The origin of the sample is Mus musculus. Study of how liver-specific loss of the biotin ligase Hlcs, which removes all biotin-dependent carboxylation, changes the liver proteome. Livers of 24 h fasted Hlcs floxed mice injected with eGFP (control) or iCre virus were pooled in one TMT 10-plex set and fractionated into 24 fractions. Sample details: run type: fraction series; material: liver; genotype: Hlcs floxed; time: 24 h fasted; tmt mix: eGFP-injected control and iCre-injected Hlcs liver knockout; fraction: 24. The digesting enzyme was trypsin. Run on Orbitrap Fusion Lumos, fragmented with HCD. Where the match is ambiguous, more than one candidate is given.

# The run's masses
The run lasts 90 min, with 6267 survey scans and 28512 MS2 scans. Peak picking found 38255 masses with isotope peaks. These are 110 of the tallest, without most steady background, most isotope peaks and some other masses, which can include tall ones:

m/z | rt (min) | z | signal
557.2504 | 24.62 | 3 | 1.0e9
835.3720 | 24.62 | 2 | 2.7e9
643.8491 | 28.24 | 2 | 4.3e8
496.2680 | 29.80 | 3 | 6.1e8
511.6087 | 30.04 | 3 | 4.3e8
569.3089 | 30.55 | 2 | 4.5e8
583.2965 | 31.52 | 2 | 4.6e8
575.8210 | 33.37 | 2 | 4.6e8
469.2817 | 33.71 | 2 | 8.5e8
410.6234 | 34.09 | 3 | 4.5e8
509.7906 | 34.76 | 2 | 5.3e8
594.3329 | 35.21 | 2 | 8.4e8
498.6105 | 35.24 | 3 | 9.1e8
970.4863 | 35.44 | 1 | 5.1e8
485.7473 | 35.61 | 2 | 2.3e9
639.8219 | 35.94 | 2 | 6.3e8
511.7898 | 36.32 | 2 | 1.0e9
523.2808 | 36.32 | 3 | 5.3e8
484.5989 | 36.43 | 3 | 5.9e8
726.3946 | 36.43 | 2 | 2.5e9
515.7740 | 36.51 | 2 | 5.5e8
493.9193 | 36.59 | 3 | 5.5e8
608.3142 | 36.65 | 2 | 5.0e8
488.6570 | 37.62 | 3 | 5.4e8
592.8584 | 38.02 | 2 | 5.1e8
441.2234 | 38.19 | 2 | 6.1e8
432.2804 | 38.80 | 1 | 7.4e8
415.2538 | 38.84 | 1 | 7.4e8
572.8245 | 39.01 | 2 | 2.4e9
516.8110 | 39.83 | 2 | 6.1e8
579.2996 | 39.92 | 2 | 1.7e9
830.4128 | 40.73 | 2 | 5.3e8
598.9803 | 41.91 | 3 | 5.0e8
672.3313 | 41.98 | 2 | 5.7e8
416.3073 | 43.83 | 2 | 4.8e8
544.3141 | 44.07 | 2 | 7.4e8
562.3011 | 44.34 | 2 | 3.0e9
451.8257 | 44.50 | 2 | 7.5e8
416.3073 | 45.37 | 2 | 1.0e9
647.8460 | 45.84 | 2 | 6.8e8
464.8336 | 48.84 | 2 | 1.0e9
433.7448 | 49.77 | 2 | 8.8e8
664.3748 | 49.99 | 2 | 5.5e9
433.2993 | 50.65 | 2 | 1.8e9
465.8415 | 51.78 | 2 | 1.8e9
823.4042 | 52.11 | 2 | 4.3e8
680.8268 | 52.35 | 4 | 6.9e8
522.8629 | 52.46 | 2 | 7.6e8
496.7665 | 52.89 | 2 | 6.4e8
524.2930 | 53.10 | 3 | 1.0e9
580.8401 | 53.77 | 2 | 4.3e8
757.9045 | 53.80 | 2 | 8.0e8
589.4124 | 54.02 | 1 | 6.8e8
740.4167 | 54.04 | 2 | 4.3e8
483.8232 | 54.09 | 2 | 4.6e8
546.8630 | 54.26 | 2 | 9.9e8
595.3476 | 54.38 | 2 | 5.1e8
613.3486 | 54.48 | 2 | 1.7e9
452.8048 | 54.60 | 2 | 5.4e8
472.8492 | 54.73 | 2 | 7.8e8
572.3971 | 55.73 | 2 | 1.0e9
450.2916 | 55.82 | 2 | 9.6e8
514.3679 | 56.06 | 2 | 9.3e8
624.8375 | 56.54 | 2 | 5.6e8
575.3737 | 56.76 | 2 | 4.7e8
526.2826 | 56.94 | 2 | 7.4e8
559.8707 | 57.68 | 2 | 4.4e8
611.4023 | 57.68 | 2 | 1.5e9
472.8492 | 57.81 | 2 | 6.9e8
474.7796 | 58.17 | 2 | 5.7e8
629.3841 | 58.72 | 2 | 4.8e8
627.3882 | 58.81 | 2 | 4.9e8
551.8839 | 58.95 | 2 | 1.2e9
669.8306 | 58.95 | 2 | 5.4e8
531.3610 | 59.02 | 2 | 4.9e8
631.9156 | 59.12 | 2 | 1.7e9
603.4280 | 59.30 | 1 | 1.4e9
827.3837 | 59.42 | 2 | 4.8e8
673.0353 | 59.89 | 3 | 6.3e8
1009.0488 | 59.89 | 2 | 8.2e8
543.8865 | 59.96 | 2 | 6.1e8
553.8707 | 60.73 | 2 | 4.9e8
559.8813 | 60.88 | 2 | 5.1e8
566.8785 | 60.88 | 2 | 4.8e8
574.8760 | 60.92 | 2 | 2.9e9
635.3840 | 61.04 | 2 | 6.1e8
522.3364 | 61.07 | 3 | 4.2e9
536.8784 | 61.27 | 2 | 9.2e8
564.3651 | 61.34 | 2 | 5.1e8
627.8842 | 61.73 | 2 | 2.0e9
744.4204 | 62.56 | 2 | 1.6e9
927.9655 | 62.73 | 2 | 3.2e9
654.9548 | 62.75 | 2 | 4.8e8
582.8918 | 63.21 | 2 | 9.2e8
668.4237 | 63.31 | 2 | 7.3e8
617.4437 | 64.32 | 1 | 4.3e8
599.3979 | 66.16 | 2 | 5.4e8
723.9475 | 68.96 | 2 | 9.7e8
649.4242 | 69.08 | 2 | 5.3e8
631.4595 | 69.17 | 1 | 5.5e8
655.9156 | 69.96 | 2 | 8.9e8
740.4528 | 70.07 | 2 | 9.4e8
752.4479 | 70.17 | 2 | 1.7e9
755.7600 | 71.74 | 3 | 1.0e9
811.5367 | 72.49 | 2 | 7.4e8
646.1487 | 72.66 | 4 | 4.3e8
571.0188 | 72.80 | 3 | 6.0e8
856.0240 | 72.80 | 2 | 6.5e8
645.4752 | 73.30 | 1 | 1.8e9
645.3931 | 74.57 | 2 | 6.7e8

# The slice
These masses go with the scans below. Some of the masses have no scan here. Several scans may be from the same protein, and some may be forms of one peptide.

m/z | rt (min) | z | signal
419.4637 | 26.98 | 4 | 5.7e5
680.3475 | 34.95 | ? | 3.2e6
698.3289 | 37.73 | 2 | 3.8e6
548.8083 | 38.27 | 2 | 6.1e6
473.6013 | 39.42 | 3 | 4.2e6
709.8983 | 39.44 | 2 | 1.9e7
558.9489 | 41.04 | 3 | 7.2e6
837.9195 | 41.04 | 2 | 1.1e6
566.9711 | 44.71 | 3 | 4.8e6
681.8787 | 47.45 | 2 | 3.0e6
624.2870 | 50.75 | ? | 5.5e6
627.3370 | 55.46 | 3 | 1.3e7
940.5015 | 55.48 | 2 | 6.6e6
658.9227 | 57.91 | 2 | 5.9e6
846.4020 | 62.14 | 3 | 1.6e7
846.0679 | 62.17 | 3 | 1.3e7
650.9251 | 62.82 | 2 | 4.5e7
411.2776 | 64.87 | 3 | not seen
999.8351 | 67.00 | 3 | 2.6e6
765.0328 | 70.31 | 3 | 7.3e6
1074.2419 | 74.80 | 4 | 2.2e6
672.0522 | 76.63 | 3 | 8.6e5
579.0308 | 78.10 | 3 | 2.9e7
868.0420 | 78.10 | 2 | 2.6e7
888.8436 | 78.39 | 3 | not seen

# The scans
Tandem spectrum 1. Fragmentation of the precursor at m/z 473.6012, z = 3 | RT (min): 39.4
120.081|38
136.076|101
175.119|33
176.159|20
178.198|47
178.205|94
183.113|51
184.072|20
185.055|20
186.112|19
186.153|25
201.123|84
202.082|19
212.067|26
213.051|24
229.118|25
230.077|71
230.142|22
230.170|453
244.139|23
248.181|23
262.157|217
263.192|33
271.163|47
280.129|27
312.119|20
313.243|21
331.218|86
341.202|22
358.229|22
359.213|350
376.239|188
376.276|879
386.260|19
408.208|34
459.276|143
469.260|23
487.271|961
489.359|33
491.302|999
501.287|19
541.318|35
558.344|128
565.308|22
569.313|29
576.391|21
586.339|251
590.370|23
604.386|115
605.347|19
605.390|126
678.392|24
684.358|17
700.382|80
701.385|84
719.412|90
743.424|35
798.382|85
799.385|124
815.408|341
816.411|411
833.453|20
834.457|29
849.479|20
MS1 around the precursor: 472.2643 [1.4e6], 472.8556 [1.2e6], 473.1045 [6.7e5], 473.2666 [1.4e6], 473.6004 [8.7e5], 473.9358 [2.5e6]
Proposed sequence: [TMT6plex]-EQVNDLDK[TMT6plex]
Probability: 99%
Protein: Melanoma inhibitory activity protein 2 (Mia2, Q91ZV0)
Interpreted peaks: int. DL-CO at 201.123 | int. ND-CO at 202.082 | int. DL at 229.118 | int. ND at 230.077 | intact tag at 230.170 | a1 at 331.218 | b1 at 359.213 | y1 at 376.276 | a2 at 459.276 | b2-H2O at 469.260 | b2 at 487.271 | y2 at 491.302 | a3 at 558.344 | b3-NH3 at 569.313 | b3 at 586.339 | y3 at 604.386 | b4 at 700.382 | y4 at 719.412 | b5-NH3 at 798.382 | b5 at 815.408 | y5 at 833.453

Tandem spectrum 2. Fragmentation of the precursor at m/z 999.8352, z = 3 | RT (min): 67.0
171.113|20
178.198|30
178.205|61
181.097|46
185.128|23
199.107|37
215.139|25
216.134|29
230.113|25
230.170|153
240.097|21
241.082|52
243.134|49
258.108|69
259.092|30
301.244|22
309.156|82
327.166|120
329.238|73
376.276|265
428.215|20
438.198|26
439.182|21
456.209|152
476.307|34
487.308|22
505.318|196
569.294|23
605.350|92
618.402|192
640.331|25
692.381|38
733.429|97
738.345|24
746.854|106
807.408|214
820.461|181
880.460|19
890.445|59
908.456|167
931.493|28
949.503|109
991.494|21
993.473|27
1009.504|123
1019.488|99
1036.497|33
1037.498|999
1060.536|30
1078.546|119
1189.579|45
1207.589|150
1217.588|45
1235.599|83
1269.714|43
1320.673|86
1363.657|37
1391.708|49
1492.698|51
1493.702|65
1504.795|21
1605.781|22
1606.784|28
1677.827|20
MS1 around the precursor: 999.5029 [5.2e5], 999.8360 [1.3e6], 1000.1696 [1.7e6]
Proposed sequence: [TMT6plex]-VFESDTEPTQELALEEESDLEK[TMT6plex] at M+1
Probability: 99%
Protein: Melanoma inhibitory activity protein 2 (Mia2, Q91ZV0)
Interpreted peaks: int. PT-CO at 171.113 | int. PT-H2O at 181.097 | int. LA at 185.128 | int. PT at 199.107 | int. EL-CO at 215.139 | int. TQ at 230.113 | intact tag at 230.170 | int. QE-H2O at 240.097 | int. EE-H2O at 241.082 | int. EL at 243.134 | int. QE at 258.108 | int. EE at 259.092 | a1 at 301.244 | int. PTQ-H2O at 309.156 | int. PTQ at 327.166 | b1 at 329.238 | y1 at 376.276 | int. EPTQ at 456.209 | b2 at 476.307 | y2-H2O at 487.308 | y2 at 505.318 | int. PTQEL at 569.294 | b3 at 605.350 | y3 at 618.402 | int. PTQELA at 640.331 | b4 at 692.381 | y4 at 733.429 | b5 at 807.408 | y5 at 820.461 | a6 at 880.460 | b6-H2O at 890.445 | b6 at 908.456 | y6-H2O at 931.493 | y6 at 949.503 | a7 at 1009.504 | b7-H2O at 1019.488 | b7 at 1037.498 | y7-H2O at 1060.536 | y7 at 1078.546 | y8-H2O at 1189.579 | y8 at 1207.589 | b9-H2O at 1217.588 | b9 at 1235.599 | y9 at 1320.673 | b10 at 1363.657 | y10 at 1391.708 | b11 at 1492.698 | b11 13C at 1493.702 | y11 at 1504.795 | b12 at 1605.781 | b12 13C at 1606.784

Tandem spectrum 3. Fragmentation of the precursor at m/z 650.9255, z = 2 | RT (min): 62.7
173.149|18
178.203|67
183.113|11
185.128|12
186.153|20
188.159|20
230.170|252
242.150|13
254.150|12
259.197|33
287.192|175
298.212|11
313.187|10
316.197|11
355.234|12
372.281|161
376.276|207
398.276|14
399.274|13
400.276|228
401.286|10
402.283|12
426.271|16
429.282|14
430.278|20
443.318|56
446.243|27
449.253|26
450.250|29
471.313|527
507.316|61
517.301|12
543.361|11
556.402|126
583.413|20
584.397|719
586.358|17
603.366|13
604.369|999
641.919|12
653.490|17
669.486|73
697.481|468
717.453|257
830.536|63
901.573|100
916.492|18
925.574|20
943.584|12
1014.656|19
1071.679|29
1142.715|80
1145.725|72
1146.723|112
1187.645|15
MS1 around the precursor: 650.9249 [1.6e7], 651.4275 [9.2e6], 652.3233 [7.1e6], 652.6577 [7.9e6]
Proposed sequence: [TMT6plex]-GIAIIPMK[TMT6plex]
Probability: 99%
Protein: Aldehyde oxidase 3 (Aox3, G3X982)
Interpreted peaks: int. IA at 185.128 | intact tag at 230.170 | a1 at 259.197 | b1 at 287.192 | int. IAI at 298.212 | a2 at 372.281 | y1 at 376.276 | b2 at 400.276 | a3 at 443.318 | b3 at 471.313 | y2 at 507.316 | a4 at 556.402 | b4 at 584.397 | y3-H2O at 586.358 | y3 at 604.369 | parent-H2O(2+) at 641.919 | a5 at 669.486 | b5 at 697.481 | y4 at 717.453 | y5 at 830.536 | y6 at 901.573 | b7 at 925.574 | y7 at 1014.656

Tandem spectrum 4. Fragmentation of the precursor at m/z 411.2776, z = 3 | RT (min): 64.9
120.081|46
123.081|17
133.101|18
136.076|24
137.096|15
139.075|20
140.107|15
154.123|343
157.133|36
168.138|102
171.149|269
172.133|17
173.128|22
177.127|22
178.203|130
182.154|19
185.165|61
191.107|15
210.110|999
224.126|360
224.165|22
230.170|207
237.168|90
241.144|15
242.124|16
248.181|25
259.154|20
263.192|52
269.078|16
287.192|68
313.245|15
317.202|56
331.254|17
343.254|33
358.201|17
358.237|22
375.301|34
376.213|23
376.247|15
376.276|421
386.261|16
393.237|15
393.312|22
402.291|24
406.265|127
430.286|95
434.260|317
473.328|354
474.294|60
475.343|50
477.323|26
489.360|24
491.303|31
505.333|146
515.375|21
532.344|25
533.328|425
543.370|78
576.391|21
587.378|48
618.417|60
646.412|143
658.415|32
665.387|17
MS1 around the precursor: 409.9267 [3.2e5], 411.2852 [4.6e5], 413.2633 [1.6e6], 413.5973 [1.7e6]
Proposed sequence: [TMT6plex]-GFVLLPK[TMT6plex]
Probability: 70%
Not ruled out: anything else, 30%
Protein: Coronin-7 (Coro7, Q9D2V7), if the peptide is right
Interpreted peaks: imm F at 120.081 | intact tag at 230.170 | y2(2+) at 237.168 | b1 at 287.192 | y1 at 376.276 | a2 at 406.265 | b2 at 434.260 | y2 at 473.328 | a3 at 505.333 | b3 at 533.328 | a4 at 618.417 | b4 at 646.412

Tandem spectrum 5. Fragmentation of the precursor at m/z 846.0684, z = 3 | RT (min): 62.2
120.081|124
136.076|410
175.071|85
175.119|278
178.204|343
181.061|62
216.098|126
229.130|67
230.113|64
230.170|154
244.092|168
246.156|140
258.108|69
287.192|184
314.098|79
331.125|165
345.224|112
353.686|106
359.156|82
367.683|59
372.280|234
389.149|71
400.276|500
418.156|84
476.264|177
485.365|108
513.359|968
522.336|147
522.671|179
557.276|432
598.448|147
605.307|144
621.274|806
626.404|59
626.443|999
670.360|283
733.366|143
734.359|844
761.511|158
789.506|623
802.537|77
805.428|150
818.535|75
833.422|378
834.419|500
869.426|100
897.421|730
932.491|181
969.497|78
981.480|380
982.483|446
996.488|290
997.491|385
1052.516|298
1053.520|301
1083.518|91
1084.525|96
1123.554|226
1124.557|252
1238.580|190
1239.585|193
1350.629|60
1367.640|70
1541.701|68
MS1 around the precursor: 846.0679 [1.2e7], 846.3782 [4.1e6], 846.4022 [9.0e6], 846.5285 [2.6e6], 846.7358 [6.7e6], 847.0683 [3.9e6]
Proposed sequence: [TMT6plex]-EM[Oxidation]DIYVSSQDAAFTQEMVAR
Probability: 99%
Protein: Aldehyde oxidase 3 (Aox3, G3X982)
Interpreted peaks: imm F at 120.081 | imm Y at 136.076 | y1 at 175.119 | y2-NH3 at 229.130 | intact tag at 230.170 | y2 at 246.156 | int. DAA at 258.108 | int. SQD at 331.125 | y3 at 345.224 | int. TQE at 359.156 | int. QEM at 389.149 | int. SSQD at 418.156 | y4 at 476.264 | b3-CH4SO at 557.276 | y5 at 605.307 | b3 at 621.274 | b4-CH4SO at 670.360 | y6 at 733.366 | b4 at 734.359 | b5-CH4SO at 833.422 | y7 at 834.419 | a5 at 869.426 | b5 at 897.421 | b6-CH4SO at 932.491 | y8 at 981.480 | y8 13C at 982.483 | b6 at 996.488 | y9 at 1052.516 | y9 13C at 1053.520 | b7 at 1083.518 | b7 13C at 1084.525 | y10 at 1123.554 | y10 13C at 1124.557 | y11 at 1238.580 | y11 13C at 1239.585

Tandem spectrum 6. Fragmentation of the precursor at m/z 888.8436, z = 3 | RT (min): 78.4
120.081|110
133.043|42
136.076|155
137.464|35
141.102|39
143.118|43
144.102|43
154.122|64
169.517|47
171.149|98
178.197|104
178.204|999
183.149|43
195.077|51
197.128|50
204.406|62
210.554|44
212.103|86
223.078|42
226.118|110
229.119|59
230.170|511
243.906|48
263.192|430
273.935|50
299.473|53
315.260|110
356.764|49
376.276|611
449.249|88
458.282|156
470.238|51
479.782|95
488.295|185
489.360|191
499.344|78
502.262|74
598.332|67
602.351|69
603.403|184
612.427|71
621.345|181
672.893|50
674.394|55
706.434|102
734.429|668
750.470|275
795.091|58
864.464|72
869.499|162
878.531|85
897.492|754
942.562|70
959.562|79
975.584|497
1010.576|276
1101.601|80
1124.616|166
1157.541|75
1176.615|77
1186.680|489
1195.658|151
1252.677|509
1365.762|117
Proposed sequence: [TMT6plex]-LDYLYLNAGILPNPQFNLK[TMT6plex]
Probability: 99%
Protein: 3-keto-steroid reductase/17-beta-hydroxysteroid dehydrogenase 7 (Hsd17b7, O88736)
Interpreted peaks: imm F at 120.081 | imm Y at 136.076 | int. PN at 212.103 | int. PQ at 226.118 | intact tag at 230.170 | a1 at 315.260 | y1 at 376.276 | b2 at 458.282 | y6-NH3(2+) at 479.782 | y6(2+) at 488.295 | y2 at 489.360 | y3 at 603.403 | b3 at 621.345 | a4 at 706.434 | b4 at 734.429 | y4 at 750.470 | a5 at 869.499 | y5 at 878.531 | b5 at 897.492 | y6 at 975.584 | b6 at 1010.576 | b7 at 1124.616 | y8 at 1186.680 | b8 at 1195.658 | b9 at 1252.677 | b10 at 1365.762

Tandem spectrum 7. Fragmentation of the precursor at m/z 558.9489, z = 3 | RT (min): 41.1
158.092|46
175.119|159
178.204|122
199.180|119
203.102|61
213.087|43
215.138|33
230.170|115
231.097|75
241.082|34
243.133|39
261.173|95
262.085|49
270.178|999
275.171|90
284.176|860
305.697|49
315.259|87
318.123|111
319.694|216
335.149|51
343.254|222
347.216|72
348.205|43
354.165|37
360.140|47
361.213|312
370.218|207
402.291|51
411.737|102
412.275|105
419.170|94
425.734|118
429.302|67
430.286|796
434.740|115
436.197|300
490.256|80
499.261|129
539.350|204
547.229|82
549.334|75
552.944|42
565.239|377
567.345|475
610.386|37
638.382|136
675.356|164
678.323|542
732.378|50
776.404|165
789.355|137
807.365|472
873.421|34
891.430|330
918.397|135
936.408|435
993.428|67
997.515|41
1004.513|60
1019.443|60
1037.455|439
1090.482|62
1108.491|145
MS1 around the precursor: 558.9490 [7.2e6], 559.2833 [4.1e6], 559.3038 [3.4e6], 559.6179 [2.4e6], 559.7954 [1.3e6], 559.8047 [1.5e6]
Proposed sequence: [TMT6plex]-ISHATEELETC[Carbamidomethyl]R
Probability: 99%
Protein: Melanoma inhibitory activity protein 2 (Mia2, Q91ZV0)
Interpreted peaks: y1-NH3 at 158.092 | y1 at 175.119 | int. TE-CO at 203.102 | int. TE-H2O at 213.087 | int. EL-CO at 215.138 | intact tag at 230.170 | int. TE at 231.097 | int. EL at 243.133 | int. TC[Carbamidomethyl] at 262.085 | b3-H2O(2+) at 275.171 | b3(2+) at 284.176 | a1 at 315.259 | y2-NH3 at 318.123 | b4(2+) at 319.694 | y2 at 335.149 | b1 at 343.254 | int. TEE at 360.140 | b5-H2O(2+) at 361.213 | b5(2+) at 370.218 | a2 at 402.291 | b2-H2O at 412.275 | y3-NH3 at 419.170 | b6-H2O(2+) at 425.734 | b2 at 430.286 | b6(2+) at 434.740 | y3 at 436.197 | b7-H2O(2+) at 490.256 | b7(2+) at 499.261 | a3 at 539.350 | y4-H2O at 547.229 | b3-H2O at 549.334 | parent-H2O(3+) at 552.944 | y4 at 565.239 | b3 at 567.345 | a4 at 610.386 | b4 at 638.382 | y5 at 678.323 | y6-H2O at 789.355 | y6 at 807.365 | y7-H2O at 918.397 | y7 at 936.408 | b7 at 997.515 | y8-H2O at 1019.443 | y8 at 1037.455 | y9-H2O at 1090.482 | y9 at 1108.491

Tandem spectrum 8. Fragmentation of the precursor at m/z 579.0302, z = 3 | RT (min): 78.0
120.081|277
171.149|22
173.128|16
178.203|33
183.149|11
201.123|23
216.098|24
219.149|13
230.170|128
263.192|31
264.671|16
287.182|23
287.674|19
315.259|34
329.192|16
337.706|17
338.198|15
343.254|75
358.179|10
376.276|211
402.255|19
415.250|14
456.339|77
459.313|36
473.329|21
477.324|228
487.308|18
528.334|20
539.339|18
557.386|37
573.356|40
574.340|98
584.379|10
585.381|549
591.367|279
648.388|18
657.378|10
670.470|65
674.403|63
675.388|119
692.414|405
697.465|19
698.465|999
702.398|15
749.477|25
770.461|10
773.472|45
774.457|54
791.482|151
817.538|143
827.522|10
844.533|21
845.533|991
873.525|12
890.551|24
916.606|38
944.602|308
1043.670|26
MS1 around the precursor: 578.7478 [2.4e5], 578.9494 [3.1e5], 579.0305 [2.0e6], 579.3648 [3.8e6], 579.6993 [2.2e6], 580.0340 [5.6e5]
Proposed sequence: [TMT6plex]-ILELFVVTNTK[TMT6plex]
Probability: 99%
Protein: Aldehyde oxidase 3 (Aox3, G3X982)
Interpreted peaks: imm F at 120.081 | int. VT-CO at 173.128 | int. VT at 201.123 | int. TN at 216.098 | intact tag at 230.170 | y3-H2O(2+) at 287.182 | y3-NH3(2+) at 287.674 | a1 at 315.259 | y4-H2O(2+) at 337.706 | y4-NH3(2+) at 338.198 | b1 at 343.254 | y1 at 376.276 | b2 at 456.339 | y2-H2O at 459.313 | y2 at 477.324 | a3 at 557.386 | parent-NH3(3+) at 573.356 | y3-NH3 at 574.340 | b3 at 585.381 | y3 at 591.367 | a4 at 670.470 | y4-H2O at 674.403 | y4-NH3 at 675.388 | y4 at 692.414 | b4 at 698.465 | y5-H2O at 773.472 | y5-NH3 at 774.457 | y5 at 791.482 | a5 at 817.538 | b5-H2O at 827.522 | b5 at 845.533 | y6-NH3 at 873.525 | y6 at 890.551 | a6 at 916.606 | b6 at 944.602 | b7 at 1043.670

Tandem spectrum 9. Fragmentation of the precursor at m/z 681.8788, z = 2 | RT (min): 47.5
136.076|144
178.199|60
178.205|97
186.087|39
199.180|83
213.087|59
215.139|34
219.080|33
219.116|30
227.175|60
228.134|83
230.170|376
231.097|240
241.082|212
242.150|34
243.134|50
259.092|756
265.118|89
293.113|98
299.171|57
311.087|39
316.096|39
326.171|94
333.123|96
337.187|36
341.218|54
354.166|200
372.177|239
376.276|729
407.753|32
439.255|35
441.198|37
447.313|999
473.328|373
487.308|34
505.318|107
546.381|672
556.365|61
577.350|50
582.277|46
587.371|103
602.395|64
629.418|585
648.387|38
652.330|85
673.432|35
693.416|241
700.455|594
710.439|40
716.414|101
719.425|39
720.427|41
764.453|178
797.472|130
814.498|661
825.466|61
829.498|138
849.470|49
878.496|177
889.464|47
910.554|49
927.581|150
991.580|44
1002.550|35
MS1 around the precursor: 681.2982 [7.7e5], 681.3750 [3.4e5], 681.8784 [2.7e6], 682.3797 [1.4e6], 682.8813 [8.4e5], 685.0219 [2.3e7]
Proposed sequence: EELLNAM[Oxidation]VAK[TMT6plex]
Probability: 99%
Protein: Coronin-7 (Coro7, Q9D2V7)
Interpreted peaks: int. NA at 186.087 | int. LL-CO at 199.180 | int. EL-CO at 215.139 | int. AM[Oxidation] at 219.080 | int. LL at 227.175 | int. LN at 228.134 | intact tag at 230.170 | a2 at 231.097 | b2-H2O at 241.082 | int. EL at 243.134 | b2 at 259.092 | int. LNA at 299.171 | int. NAM[Oxidation] at 333.123 | int. LLN at 341.218 | b3-H2O at 354.166 | b3 at 372.177 | y1 at 376.276 | y2 at 447.313 | y3 at 546.381 | b5-NH3 at 582.277 | y4-CH4SO at 629.418 | b6-H2O at 652.330 | y4 at 693.416 | y5-CH4SO at 700.455 | y5 at 764.453 | y6-CH4SO at 814.498 | y6 at 878.496 | y7-CH4SO at 927.581 | y7 at 991.580

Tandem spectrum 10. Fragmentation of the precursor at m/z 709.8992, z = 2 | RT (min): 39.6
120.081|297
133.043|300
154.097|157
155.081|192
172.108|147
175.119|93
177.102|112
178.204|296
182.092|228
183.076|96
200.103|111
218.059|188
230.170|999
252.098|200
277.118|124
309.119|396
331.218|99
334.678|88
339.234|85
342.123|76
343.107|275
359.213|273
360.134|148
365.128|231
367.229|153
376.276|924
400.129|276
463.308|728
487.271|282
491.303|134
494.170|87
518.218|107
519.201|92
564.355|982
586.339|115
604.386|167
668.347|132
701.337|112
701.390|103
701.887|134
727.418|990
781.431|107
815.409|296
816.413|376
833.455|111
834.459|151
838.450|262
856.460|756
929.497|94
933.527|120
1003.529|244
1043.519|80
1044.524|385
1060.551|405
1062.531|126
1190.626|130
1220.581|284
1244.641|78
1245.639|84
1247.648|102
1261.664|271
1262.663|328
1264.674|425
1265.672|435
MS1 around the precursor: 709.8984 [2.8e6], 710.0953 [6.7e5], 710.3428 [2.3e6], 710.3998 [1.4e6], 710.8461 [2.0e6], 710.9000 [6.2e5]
The same neutral mass as scan 1, in a different charge state and at about the same time. The peaks in common include that scan's b1, b2, b3, b5, y1, y2, y3 and y5.
Proposed sequence: [TMT6plex]-EQVNDLDK[TMT6plex]
Probability: 99%
Protein: Melanoma inhibitory activity protein 2 (Mia2, Q91ZV0)
Interpreted peaks: intact tag at 230.170 | a1 at 331.218 | b1 at 359.213 | y1 at 376.276 | b2 at 487.271 | y2 at 491.303 | b3 at 586.339 | y3 at 604.386 | parent-NH3(2+) at 701.390 | parent-NH3(2+) 13C at 701.887 | b5 at 815.409 | y5 at 833.455 | b7 at 1043.519

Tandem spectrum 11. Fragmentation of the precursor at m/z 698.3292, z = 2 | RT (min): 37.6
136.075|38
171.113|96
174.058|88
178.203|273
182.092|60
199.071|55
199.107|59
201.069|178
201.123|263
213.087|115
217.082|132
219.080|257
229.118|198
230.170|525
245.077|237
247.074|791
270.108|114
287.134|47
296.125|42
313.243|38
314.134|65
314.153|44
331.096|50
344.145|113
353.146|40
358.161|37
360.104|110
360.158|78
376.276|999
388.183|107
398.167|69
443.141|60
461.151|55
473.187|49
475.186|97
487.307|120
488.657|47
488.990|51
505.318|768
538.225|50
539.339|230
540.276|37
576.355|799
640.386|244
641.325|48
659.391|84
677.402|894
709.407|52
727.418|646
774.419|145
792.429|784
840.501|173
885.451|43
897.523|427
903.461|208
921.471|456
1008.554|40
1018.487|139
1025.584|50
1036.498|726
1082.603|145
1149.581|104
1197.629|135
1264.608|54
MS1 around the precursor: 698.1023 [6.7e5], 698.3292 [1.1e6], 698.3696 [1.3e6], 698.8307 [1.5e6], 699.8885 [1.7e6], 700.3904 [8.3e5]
Proposed sequence: MDIDEDTAEK[TMT6plex]
Probability: 99%
Protein: 3-keto-steroid reductase/17-beta-hydroxysteroid dehydrogenase 7 (Hsd17b7, O88736)
Interpreted peaks: int. DT-H2O at 199.071 | int. DI-CO at 201.123 | int. DT at 217.082 | a2 at 219.080 | int. DI at 229.118 | intact tag at 230.170 | int. DE at 245.077 | b2 at 247.074 | int. DID at 344.145 | int. IDE at 358.161 | int. DED at 360.104 | b3 at 360.158 | y1 at 376.276 | int. DEDT at 461.151 | int. DIDE at 473.187 | b4 at 475.186 | y2-H2O at 487.307 | y2 at 505.318 | y3 at 576.355 | y4-H2O at 659.391 | y4 at 677.402 | y5-H2O at 774.419 | y5 at 792.429 | y6-H2O at 903.461 | y6 at 921.471 | y7-H2O at 1018.487 | y7 at 1036.498 | y8 at 1149.581 | y9 at 1264.608

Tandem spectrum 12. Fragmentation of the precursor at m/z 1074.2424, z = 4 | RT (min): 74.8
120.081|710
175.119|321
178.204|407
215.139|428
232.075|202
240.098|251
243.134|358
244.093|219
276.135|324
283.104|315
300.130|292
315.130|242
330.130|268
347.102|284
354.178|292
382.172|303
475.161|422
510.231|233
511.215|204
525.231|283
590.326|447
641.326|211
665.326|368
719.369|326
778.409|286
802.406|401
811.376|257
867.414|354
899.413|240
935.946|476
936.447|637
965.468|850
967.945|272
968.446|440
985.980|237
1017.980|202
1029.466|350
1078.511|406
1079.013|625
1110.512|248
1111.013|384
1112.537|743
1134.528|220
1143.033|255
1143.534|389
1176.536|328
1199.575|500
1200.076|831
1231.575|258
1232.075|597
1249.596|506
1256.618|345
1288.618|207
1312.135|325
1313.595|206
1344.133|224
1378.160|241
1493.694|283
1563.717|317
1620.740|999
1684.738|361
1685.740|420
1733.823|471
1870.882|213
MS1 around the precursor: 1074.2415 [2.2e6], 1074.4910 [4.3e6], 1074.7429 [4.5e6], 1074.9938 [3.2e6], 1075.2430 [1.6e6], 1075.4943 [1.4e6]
Proposed sequence: LEQGNVEEAFQC[Carbamidomethyl]ADQILEGEVHLGGQEHFYM[Oxidation]ETQSVR
Probability: 90%
Protein: Aldehyde oxidase 3 (Aox3, G3X982)
Interpreted peaks: imm F at 120.081 | y1 at 175.119 | a2 at 215.139 | b2 at 243.134 | int. QGN at 300.130 | int. EQG at 315.130 | int. EEA at 330.130 | int. C[Carbamidomethyl]AD at 347.102 | int. QC[Carbamidomethyl]AD at 475.161 | b5-NH3 at 525.231 | y5 at 590.326 | b6 at 641.326 | y6 at 719.369 | y7-CH4SO at 802.406 | b8 at 899.413 | y16-CH4SO(2+) at 935.946 | y16-CH4SO(2+) 13C at 936.447 | y8-CH4SO at 965.468 | y16(2+) at 967.945 | y16(2+) 13C at 968.446 | y8 at 1029.466 | y19-CH4SO(2+) at 1078.511 | y19-CH4SO(2+) 13C at 1079.013 | y19(2+) at 1110.512 | y19(2+) 13C at 1111.013 | y9-CH4SO at 1112.537 | y9 at 1176.536 | y21-CH4SO(2+) at 1199.575 | y21-CH4SO(2+) 13C at 1200.076 | y21(2+) at 1231.575 | y21(2+) 13C at 1232.075 | y10-CH4SO at 1249.596 | y10 at 1313.595 | y13-CH4SO at 1563.717 | y14-CH4SO at 1620.740 | y14 at 1684.738 | y14 13C at 1685.740 | y15-CH4SO at 1733.823 | y16-CH4SO at 1870.882

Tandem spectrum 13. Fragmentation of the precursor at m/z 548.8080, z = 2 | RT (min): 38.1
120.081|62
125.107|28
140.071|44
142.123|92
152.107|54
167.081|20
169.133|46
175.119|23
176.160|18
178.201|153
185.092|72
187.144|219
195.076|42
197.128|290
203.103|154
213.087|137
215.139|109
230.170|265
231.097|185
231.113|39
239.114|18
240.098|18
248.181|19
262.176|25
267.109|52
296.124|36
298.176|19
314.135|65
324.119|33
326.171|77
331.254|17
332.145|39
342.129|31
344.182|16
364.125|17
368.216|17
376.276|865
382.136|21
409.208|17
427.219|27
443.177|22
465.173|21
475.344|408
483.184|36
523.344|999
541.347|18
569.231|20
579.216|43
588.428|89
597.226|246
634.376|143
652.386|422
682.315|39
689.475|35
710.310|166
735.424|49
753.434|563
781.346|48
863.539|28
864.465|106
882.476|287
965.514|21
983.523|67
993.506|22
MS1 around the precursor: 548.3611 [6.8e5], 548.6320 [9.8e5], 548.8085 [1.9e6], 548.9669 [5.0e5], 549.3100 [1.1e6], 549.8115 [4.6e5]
Proposed sequence: LTETEFK[TMT6plex]
Probability: 99%
Protein: Melanoma inhibitory activity protein 2 (Mia2, Q91ZV0)
Interpreted peaks: imm F at 120.081 | a2 at 187.144 | b2-H2O at 197.128 | int. TE-CO at 203.103 | int. TE-H2O at 213.087 | b2 at 215.139 | intact tag at 230.170 | int. TE at 231.097 | int. TET-H2O at 314.135 | b3-H2O at 326.171 | int. TET at 332.145 | b3 at 344.182 | y4-H2O(2+) at 368.216 | y1 at 376.276 | b4-H2O at 427.219 | y2 at 523.344 | y3-H2O at 634.376 | y3 at 652.386 | y4-H2O at 735.424 | y4 at 753.434 | y5-H2O at 864.465 | y5 at 882.476 | y6-H2O at 965.514 | y6 at 983.523

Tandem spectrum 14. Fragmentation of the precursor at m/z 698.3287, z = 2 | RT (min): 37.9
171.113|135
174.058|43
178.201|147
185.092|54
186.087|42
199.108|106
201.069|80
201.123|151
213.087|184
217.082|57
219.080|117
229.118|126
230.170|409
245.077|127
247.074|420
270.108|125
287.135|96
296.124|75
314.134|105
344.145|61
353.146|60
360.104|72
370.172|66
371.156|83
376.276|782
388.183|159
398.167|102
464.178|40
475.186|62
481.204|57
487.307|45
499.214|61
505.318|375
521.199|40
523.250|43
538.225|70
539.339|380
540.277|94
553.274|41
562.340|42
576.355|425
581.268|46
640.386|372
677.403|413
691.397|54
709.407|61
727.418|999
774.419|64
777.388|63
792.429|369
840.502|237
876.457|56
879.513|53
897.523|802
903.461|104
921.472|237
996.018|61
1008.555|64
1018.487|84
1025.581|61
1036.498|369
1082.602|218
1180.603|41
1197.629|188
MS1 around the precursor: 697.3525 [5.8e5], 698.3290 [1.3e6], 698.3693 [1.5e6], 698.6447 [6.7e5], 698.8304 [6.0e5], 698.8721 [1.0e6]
Same precursor as scan 11 and at about the same time. Recurring here: that scan's b4, y1, y2, y3, y4, y5, y6 and y7.
Proposed sequence: MDIDEDTAEK[TMT6plex]
Probability: 99%
Protein: 3-keto-steroid reductase/17-beta-hydroxysteroid dehydrogenase 7 (Hsd17b7, O88736)
Interpreted peaks: a2 at 219.080 | intact tag at 230.170 | b2 at 247.074 | int. DID at 344.145 | int. DED at 360.104 | y1 at 376.276 | b4 at 475.186 | y2-H2O at 487.307 | y2 at 505.318 | y3 at 576.355 | y4 at 677.403 | y5-H2O at 774.419 | y5 at 792.429 | y6-H2O at 903.461 | y6 at 921.472 | y7-H2O at 1018.487 | y7 at 1036.498

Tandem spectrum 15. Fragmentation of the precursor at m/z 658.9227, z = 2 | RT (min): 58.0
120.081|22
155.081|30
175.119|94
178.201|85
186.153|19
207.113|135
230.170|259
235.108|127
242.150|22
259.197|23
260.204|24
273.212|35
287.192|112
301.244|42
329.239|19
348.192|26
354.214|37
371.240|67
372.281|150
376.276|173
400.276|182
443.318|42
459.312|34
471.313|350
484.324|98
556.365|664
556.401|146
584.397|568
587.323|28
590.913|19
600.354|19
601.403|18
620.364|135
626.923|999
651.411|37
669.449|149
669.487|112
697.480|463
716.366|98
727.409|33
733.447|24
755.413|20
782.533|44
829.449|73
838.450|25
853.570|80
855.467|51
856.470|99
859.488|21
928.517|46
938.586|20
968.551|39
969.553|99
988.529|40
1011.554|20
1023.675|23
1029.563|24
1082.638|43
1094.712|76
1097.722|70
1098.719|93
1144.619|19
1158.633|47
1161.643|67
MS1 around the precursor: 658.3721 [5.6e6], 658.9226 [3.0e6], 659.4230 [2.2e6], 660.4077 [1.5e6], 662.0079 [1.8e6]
Against scan 3, the neutral mass is about 15.99 Da heavier. The peaks in common include that scan's b1, b2, b3, b4, b5 and y1. Moved by the same mass: that scan's y3 to 620.364, y4 to 733.447.
Proposed sequence: [TMT6plex]-GIAIIPM[Oxidation]K[TMT6plex]
Probability: 99%
Protein: Aldehyde oxidase 3 (Aox3, G3X982)
Interpreted peaks: intact tag at 230.170 | a1 at 259.197 | b1 at 287.192 | a2 at 372.281 | y1 at 376.276 | b2 at 400.276 | a3 at 443.318 | y2-CH4SO at 459.312 | b3 at 471.313 | y3-CH4SO at 556.365 | a4 at 556.401 | b4 at 584.397 | y3 at 620.364 | parent-CH4SO(2+) at 626.923 | y4-CH4SO at 669.449 | a5 at 669.487 | b5 at 697.480 | y4 at 733.447 | y5-CH4SO at 782.533 | y6-CH4SO at 853.570

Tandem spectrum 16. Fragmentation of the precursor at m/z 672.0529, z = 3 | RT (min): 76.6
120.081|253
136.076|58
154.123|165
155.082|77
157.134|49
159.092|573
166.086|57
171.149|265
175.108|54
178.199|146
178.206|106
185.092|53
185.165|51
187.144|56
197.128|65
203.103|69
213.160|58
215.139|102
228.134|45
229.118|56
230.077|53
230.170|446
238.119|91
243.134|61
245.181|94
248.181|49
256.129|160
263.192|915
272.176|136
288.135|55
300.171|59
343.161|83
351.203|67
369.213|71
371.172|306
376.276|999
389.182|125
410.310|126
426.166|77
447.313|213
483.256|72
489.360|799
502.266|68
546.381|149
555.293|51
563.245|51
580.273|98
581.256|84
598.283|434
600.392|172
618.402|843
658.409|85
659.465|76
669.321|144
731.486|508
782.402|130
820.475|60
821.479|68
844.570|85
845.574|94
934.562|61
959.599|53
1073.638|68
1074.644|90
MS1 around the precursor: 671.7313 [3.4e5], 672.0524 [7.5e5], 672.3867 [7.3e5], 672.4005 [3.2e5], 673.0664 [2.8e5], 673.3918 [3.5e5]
Proposed sequence: TTWIAPGTLNDLLELK[TMT6plex]
Probability: 99%
Protein: Aldehyde oxidase 3 (Aox3, G3X982)
Interpreted peaks: int. PG at 155.082 | imm W at 159.092 | a2 at 175.108 | b2-H2O at 185.092 | int. TL-CO at 187.144 | int. TL-H2O at 197.128 | b2 at 203.103 | int. TL at 215.139 | int. LN at 228.134 | int. DL at 229.118 | int. ND at 230.077 | intact tag at 230.170 | int. PGT-H2O at 238.119 | int. LE at 243.134 | y2(2+) at 245.181 | int. PGT at 256.129 | int. WI-CO at 272.176 | int. TW at 288.135 | int. WI at 300.171 | int. LND at 343.161 | int. PGTL at 369.213 | b3-H2O at 371.172 | y1 at 376.276 | b3 at 389.182 | int. PGTLN at 483.256 | y2 at 489.360 | b4 at 502.266 | b5-H2O at 555.293 | int. PGTLND at 598.283 | y3-H2O at 600.392 | y3 at 618.402 | y4 at 731.486 | y5 at 844.570 | y6 at 959.599 | y7 at 1073.638 | y7 13C at 1074.644

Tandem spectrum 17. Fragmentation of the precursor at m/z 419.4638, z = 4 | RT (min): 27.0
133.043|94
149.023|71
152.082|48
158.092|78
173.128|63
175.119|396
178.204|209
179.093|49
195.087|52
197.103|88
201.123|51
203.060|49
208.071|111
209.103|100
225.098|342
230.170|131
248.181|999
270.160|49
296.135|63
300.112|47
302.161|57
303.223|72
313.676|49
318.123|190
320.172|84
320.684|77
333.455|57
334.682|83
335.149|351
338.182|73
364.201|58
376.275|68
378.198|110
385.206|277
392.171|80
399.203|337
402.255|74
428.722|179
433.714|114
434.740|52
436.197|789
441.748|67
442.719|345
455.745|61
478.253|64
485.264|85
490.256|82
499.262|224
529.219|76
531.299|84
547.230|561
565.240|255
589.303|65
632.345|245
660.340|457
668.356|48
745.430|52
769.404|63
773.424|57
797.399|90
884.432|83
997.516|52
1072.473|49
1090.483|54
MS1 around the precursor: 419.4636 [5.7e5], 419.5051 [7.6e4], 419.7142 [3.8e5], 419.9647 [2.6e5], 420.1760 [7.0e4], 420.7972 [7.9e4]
The same neutral mass as scan 7, at another charge, but 14 min earlier. Shared peaks include that scan's b6(2+), b7, b7(2+), y1, y2, y3 and y4.
Proposed sequence: [TMT6plex]-ISHATEELETC[Carbamidomethyl]R
Probability: 99%
Protein: Melanoma inhibitory activity protein 2 (Mia2, Q91ZV0)
Interpreted peaks: imm C(cam) at 133.043 | y1-NH3 at 158.092 | y1 at 175.119 | intact tag at 230.170 | int. SHA at 296.135 | y2-NH3 at 318.123 | y2 at 335.149 | b6(2+) at 434.740 | y3 at 436.197 | b7-H2O(2+) at 490.256 | b7(2+) at 499.262 | y4-H2O at 547.230 | y4 at 565.240 | b7 at 997.516 | y9-H2O at 1090.483

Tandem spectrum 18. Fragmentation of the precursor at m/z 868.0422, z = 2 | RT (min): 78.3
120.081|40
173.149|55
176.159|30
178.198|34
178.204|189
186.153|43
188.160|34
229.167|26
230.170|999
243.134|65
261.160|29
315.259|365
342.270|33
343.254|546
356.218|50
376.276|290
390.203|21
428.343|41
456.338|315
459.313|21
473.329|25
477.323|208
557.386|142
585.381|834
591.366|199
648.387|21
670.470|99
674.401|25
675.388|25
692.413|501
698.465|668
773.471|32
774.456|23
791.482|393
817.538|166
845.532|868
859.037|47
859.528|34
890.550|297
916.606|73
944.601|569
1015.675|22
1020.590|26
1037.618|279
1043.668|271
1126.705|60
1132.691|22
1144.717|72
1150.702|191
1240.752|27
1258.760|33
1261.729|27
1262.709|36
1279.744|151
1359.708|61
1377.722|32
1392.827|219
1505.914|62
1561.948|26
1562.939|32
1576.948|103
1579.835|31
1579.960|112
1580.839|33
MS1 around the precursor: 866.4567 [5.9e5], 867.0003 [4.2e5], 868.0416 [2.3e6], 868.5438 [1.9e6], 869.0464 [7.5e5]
Same neutral mass as scan 8, in a different charge state and at about the same time. Shared peaks include that scan's b6, b7, y1, y2, y3, y4, y5 and y6.
Proposed sequence: [TMT6plex]-ILELFVVTNTK[TMT6plex]
Probability: 99%
Protein: Aldehyde oxidase 3 (Aox3, G3X982)
Interpreted peaks: imm F at 120.081 | intact tag at 230.170 | int. LE at 243.134 | int. LF at 261.160 | a1 at 315.259 | b1 at 343.254 | int. LEL at 356.218 | y1 at 376.276 | int. ELF at 390.203 | a2 at 428.343 | b2 at 456.338 | y2-H2O at 459.313 | y2 at 477.323 | a3 at 557.386 | b3 at 585.381 | y3 at 591.366 | a4 at 670.470 | y4-H2O at 674.401 | y4-NH3 at 675.388 | y4 at 692.413 | b4 at 698.465 | y5-H2O at 773.471 | y5-NH3 at 774.456 | y5 at 791.482 | a5 at 817.538 | b5 at 845.532 | parent-H2O(2+) at 859.037 | parent-NH3(2+) at 859.528 | y6 at 890.550 | a6 at 916.606 | b6 at 944.601 | a7 at 1015.675 | y7-NH3 at 1020.590 | y7 at 1037.618 | b7 at 1043.668 | b8-H2O at 1126.705 | y8-H2O at 1132.691 | b8 at 1144.717 | y8 at 1150.702 | b9-H2O at 1240.752 | b9 at 1258.760 | y9-H2O at 1261.729 | y9-NH3 at 1262.709 | y9 at 1279.744 | y10 at 1392.827

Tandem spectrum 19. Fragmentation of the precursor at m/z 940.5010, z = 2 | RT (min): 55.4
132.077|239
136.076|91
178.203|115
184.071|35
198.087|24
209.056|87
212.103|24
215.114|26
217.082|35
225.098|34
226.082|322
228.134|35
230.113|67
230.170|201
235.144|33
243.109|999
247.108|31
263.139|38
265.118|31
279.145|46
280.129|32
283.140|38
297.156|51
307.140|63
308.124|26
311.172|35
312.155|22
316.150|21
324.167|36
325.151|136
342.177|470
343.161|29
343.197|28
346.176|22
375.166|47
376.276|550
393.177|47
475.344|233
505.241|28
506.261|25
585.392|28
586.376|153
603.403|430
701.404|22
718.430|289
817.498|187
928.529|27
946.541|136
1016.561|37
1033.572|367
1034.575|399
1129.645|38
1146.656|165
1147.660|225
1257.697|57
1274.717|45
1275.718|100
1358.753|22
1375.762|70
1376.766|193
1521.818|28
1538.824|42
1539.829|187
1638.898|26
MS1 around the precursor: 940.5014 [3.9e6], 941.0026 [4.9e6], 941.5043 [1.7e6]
Proposed sequence: NQVYTQLSEVDQVK[TMT6plex]
Probability: 99%
Protein: Melanoma inhibitory activity protein 2 (Mia2, Q91ZV0)
Interpreted peaks: imm Y at 136.076 | int. TQ-H2O at 212.103 | a2 at 215.114 | int. SE at 217.082 | b2-H2O at 225.098 | b2-NH3 at 226.082 | int. QV at 228.134 | int. TQ at 230.113 | intact tag at 230.170 | int. VY-CO at 235.144 | b2 at 243.109 | int. YT-H2O at 247.108 | int. VY at 263.139 | int. YT at 265.118 | int. SEV at 316.150 | b3-H2O at 324.167 | b3-NH3 at 325.151 | b3 at 342.177 | int. VDQ at 343.161 | int. TQL at 343.197 | int. YTQ-H2O at 375.166 | y1 at 376.276 | int. YTQ at 393.177 | y2 at 475.344 | b4 at 505.241 | int. YTQL at 506.261 | y3-H2O at 585.392 | y3-NH3 at 586.376 | y3 at 603.403 | y4-NH3 at 701.404 | y4 at 718.430 | y5 at 817.498 | y6-H2O at 928.529 | y6 at 946.541 | y7 at 1033.572 | y7 13C at 1034.575 | y8 at 1146.656 | y8 13C at 1147.660 | y9-NH3 at 1257.697 | y9 at 1274.717 | y10 at 1375.762 | y11 at 1538.824

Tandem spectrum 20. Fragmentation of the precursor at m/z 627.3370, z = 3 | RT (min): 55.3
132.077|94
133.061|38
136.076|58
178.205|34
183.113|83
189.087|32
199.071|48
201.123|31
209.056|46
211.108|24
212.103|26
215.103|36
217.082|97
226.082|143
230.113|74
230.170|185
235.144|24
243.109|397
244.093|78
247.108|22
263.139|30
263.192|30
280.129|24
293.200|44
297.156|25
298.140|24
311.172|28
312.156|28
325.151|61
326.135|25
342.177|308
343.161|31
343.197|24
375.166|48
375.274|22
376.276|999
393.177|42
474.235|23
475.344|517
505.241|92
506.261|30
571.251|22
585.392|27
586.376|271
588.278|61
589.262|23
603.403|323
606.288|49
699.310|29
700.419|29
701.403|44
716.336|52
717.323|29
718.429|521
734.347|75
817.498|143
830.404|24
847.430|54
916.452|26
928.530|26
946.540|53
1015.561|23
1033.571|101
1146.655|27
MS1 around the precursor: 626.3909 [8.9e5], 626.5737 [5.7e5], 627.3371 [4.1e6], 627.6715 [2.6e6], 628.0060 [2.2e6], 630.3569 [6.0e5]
The same neutral mass as scan 19, at another charge and at about the same time. The peaks in common include that scan's y1, y2, y3, y4, y5, y6, y7 and y8.
Proposed sequence: NQVYTQLSEVDQVK[TMT6plex]
Probability: 99%
Protein: Melanoma inhibitory activity protein 2 (Mia2, Q91ZV0)
Interpreted peaks: imm Y at 136.076 | int. LS-H2O at 183.113 | int. SE-CO at 189.087 | int. SE-H2O at 199.071 | int. LS at 201.123 | int. TQ-H2O at 212.103 | int. VD at 215.103 | int. SE at 217.082 | b2-NH3 at 226.082 | int. TQ at 230.113 | intact tag at 230.170 | int. VY-CO at 235.144 | b2 at 243.109 | int. DQ at 244.093 | int. VY at 263.139 | b3-NH3 at 325.151 | b3 at 342.177 | int. VDQ at 343.161 | int. TQL at 343.197 | int. YTQ-H2O at 375.166 | y1 at 376.276 | int. YTQ at 393.177 | y2 at 475.344 | b4 at 505.241 | int. YTQL at 506.261 | y3-H2O at 585.392 | y3-NH3 at 586.376 | b5-H2O at 588.278 | b5-NH3 at 589.262 | y3 at 603.403 | b5 at 606.288 | y4-H2O at 700.419 | y4-NH3 at 701.403 | b6-H2O at 716.336 | b6-NH3 at 717.323 | y4 at 718.429 | b6 at 734.347 | y5 at 817.498 | b7-NH3 at 830.404 | b7 at 847.430 | b8-H2O at 916.452 | y6-H2O at 928.530 | y6 at 946.540 | y7-H2O at 1015.561 | y7 at 1033.571 | y8 at 1146.655

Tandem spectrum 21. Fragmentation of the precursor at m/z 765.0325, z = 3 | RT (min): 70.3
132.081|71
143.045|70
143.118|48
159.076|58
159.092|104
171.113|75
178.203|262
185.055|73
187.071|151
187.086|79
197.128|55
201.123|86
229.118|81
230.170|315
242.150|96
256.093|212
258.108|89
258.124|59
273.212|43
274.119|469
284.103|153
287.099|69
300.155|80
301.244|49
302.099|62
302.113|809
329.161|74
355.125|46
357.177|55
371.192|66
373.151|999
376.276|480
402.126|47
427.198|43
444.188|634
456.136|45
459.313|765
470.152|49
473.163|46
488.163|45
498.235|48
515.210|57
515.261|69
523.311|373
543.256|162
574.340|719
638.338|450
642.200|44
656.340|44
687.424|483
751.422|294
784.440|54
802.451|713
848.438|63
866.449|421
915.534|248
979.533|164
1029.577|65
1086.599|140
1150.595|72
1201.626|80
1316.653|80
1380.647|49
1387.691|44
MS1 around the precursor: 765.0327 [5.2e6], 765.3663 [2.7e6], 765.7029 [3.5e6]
Proposed sequence: DWAAVLGEADDGNLDLDM[Oxidation]K[TMT6plex]
Probability: 99%
Protein: Melanoma inhibitory activity protein 2 (Mia2, Q91ZV0)
Interpreted peaks: int. AV-CO at 143.118 | int. GE-CO at 159.076 | imm W at 159.092 | int. AV at 171.113 | int. GE at 187.071 | int. LD-CO at 201.123 | int. LD at 229.118 | intact tag at 230.170 | int. AAV at 242.150 | int. GEA at 258.108 | int. WA at 258.124 | a2 at 274.119 | b2-H2O at 284.103 | int. DGN at 287.099 | int. LGE at 300.155 | int. ADD at 302.099 | b2 at 302.113 | int. WAA at 329.161 | int. LGEA at 371.192 | b3 at 373.151 | y1 at 376.276 | int. DDGN at 402.126 | b4 at 444.188 | y2-CH4SO at 459.313 | a5 at 515.261 | y2 at 523.311 | b5 at 543.256 | y3-CH4SO at 574.340 | y3 at 638.338 | b6 at 656.340 | y4-CH4SO at 687.424 | y4 at 751.422 | y5-CH4SO at 802.451 | y5-H2O at 848.438 | y5 at 866.449 | y6-CH4SO at 915.534 | y6 at 979.533 | y7-CH4SO at 1029.577 | y8-CH4SO at 1086.599 | y8 at 1150.595 | y9-CH4SO at 1201.626 | y10-CH4SO at 1316.653 | y10 at 1380.647 | y11-CH4SO at 1387.691

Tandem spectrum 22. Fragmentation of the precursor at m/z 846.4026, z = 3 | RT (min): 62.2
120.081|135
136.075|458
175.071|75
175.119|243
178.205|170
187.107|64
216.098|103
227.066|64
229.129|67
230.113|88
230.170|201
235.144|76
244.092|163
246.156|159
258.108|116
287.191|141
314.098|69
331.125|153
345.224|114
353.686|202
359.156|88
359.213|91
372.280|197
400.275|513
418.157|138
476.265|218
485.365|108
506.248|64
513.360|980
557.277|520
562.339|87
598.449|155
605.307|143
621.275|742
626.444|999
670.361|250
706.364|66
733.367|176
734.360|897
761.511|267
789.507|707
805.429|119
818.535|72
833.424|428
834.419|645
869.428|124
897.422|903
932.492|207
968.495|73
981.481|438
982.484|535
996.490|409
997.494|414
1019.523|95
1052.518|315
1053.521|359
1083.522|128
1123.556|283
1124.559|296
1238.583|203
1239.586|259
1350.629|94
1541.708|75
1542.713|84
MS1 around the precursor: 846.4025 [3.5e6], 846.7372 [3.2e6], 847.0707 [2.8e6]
Proposed sequence: [TMT6plex]-EM[Oxidation]DIYVSSQDAAFTQEMVAR at M+1
Probability: 99%
Protein: Aldehyde oxidase 3 (Aox3, G3X982)
Interpreted peaks: imm F at 120.081 | imm Y at 136.075 | int. SS at 175.071 | y1 at 175.119 | int. VS at 187.107 | int. SQ at 216.098 | y2-NH3 at 229.129 | int. TQ at 230.113 | intact tag at 230.170 | int. QD at 244.092 | y2 at 246.156 | int. QE at 258.108 | int. SQD at 331.125 | y3 at 345.224 | int. TQE at 359.156 | b1 at 359.213 | int. SSQD at 418.157 | y4 at 476.265 | b2 at 506.248 | b3-CH4SO at 557.277 | y5 at 605.307 | b3 at 621.275 | b4-CH4SO at 670.361 | a4 at 706.364 | y6 at 733.367 | b4 at 734.360 | b5-CH4SO at 833.424 | y7 at 834.419 | a5 at 869.428 | b5 at 897.422 | b6-CH4SO at 932.492 | a6 at 968.495 | y8 at 981.481 | y8 13C at 982.484 | b6 at 996.490 | b6 13C at 997.494 | b7-CH4SO at 1019.523 | y9 at 1052.518 | y9 13C at 1053.521 | b7 at 1083.522 | y10 at 1123.556 | y10 13C at 1124.559 | y11 at 1238.583 | y11 13C at 1239.586

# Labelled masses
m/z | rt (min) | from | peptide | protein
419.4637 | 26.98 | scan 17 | [TMT6plex]-ISHATEELETC[Carbamidomethyl]R | Mia2
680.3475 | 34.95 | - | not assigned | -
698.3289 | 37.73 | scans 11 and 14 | MDIDEDTAEK[TMT6plex] | Hsd17b7
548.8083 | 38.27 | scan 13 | LTETEFK[TMT6plex] | Mia2
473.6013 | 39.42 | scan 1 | [TMT6plex]-EQVNDLDK[TMT6plex] | Mia2
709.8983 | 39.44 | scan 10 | [TMT6plex]-EQVNDLDK[TMT6plex] | Mia2
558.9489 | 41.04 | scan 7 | [TMT6plex]-ISHATEELETC[Carbamidomethyl]R | Mia2
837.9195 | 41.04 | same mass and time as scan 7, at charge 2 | [TMT6plex]-ISHATEELETC[Carbamidomethyl]R | Mia2
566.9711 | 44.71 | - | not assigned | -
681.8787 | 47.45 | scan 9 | EELLNAM[Oxidation]VAK[TMT6plex] | Coro7
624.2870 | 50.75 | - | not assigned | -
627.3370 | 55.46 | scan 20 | NQVYTQLSEVDQVK[TMT6plex] | Mia2
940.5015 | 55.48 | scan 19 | NQVYTQLSEVDQVK[TMT6plex] | Mia2
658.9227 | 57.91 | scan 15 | [TMT6plex]-GIAIIPM[Oxidation]K[TMT6plex] | Aox3
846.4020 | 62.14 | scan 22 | [TMT6plex]-EM[Oxidation]DIYVSSQDAAFTQEMVAR at M+1 | Aox3
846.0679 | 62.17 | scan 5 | [TMT6plex]-EM[Oxidation]DIYVSSQDAAFTQEMVAR | Aox3
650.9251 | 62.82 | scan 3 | [TMT6plex]-GIAIIPMK[TMT6plex] | Aox3
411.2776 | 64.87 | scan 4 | [TMT6plex]-GFVLLPK[TMT6plex] (uncertain) | Coro7, if the peptide is right
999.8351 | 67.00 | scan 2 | [TMT6plex]-VFESDTEPTQELALEEESDLEK[TMT6plex] at M+1 | Mia2
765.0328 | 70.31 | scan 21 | DWAAVLGEADDGNLDLDM[Oxidation]K[TMT6plex] | Mia2
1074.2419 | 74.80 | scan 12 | LEQGNVEEAFQC[Carbamidomethyl]ADQILEGEVHLGGQEHFYM[Oxidation]ETQSVR | Aox3
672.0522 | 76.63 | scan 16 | TTWIAPGTLNDLLELK[TMT6plex] | Aox3
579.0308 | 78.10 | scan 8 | [TMT6plex]-ILELFVVTNTK[TMT6plex] | Aox3
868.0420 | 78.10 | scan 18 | [TMT6plex]-ILELFVVTNTK[TMT6plex] | Aox3
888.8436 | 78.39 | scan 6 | [TMT6plex]-LDYLYLNAGILPNPQFNLK[TMT6plex] | Hsd17b7

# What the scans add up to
- Scans 1, 2, 7, 10, 13, 17, 19, 20 and 21: 6 peptides of Melanoma inhibitory activity protein 2 (Mia2, Q91ZV0). These scans cover residues 240-261, 831-838, 873-891, 929-942, 1016-1027 and 1083-1089 of its 1396 residues.
- Scans 3, 5, 8, 12, 15, 16, 18 and 22: 5 peptides of Aldehyde oxidase 3 (Aox3, G3X982). These scans cover residues 241-256, 291-301, 719-755, 764-783 and 1002-1009 of its 1335 residues.
- Scans 6, 11 and 14: 2 peptides of 3-keto-steroid reductase/17-beta-hydroxysteroid dehydrogenase 7 (Hsd17b7, O88736). These scans cover residues 84-102 and 302-311 of its 334 residues.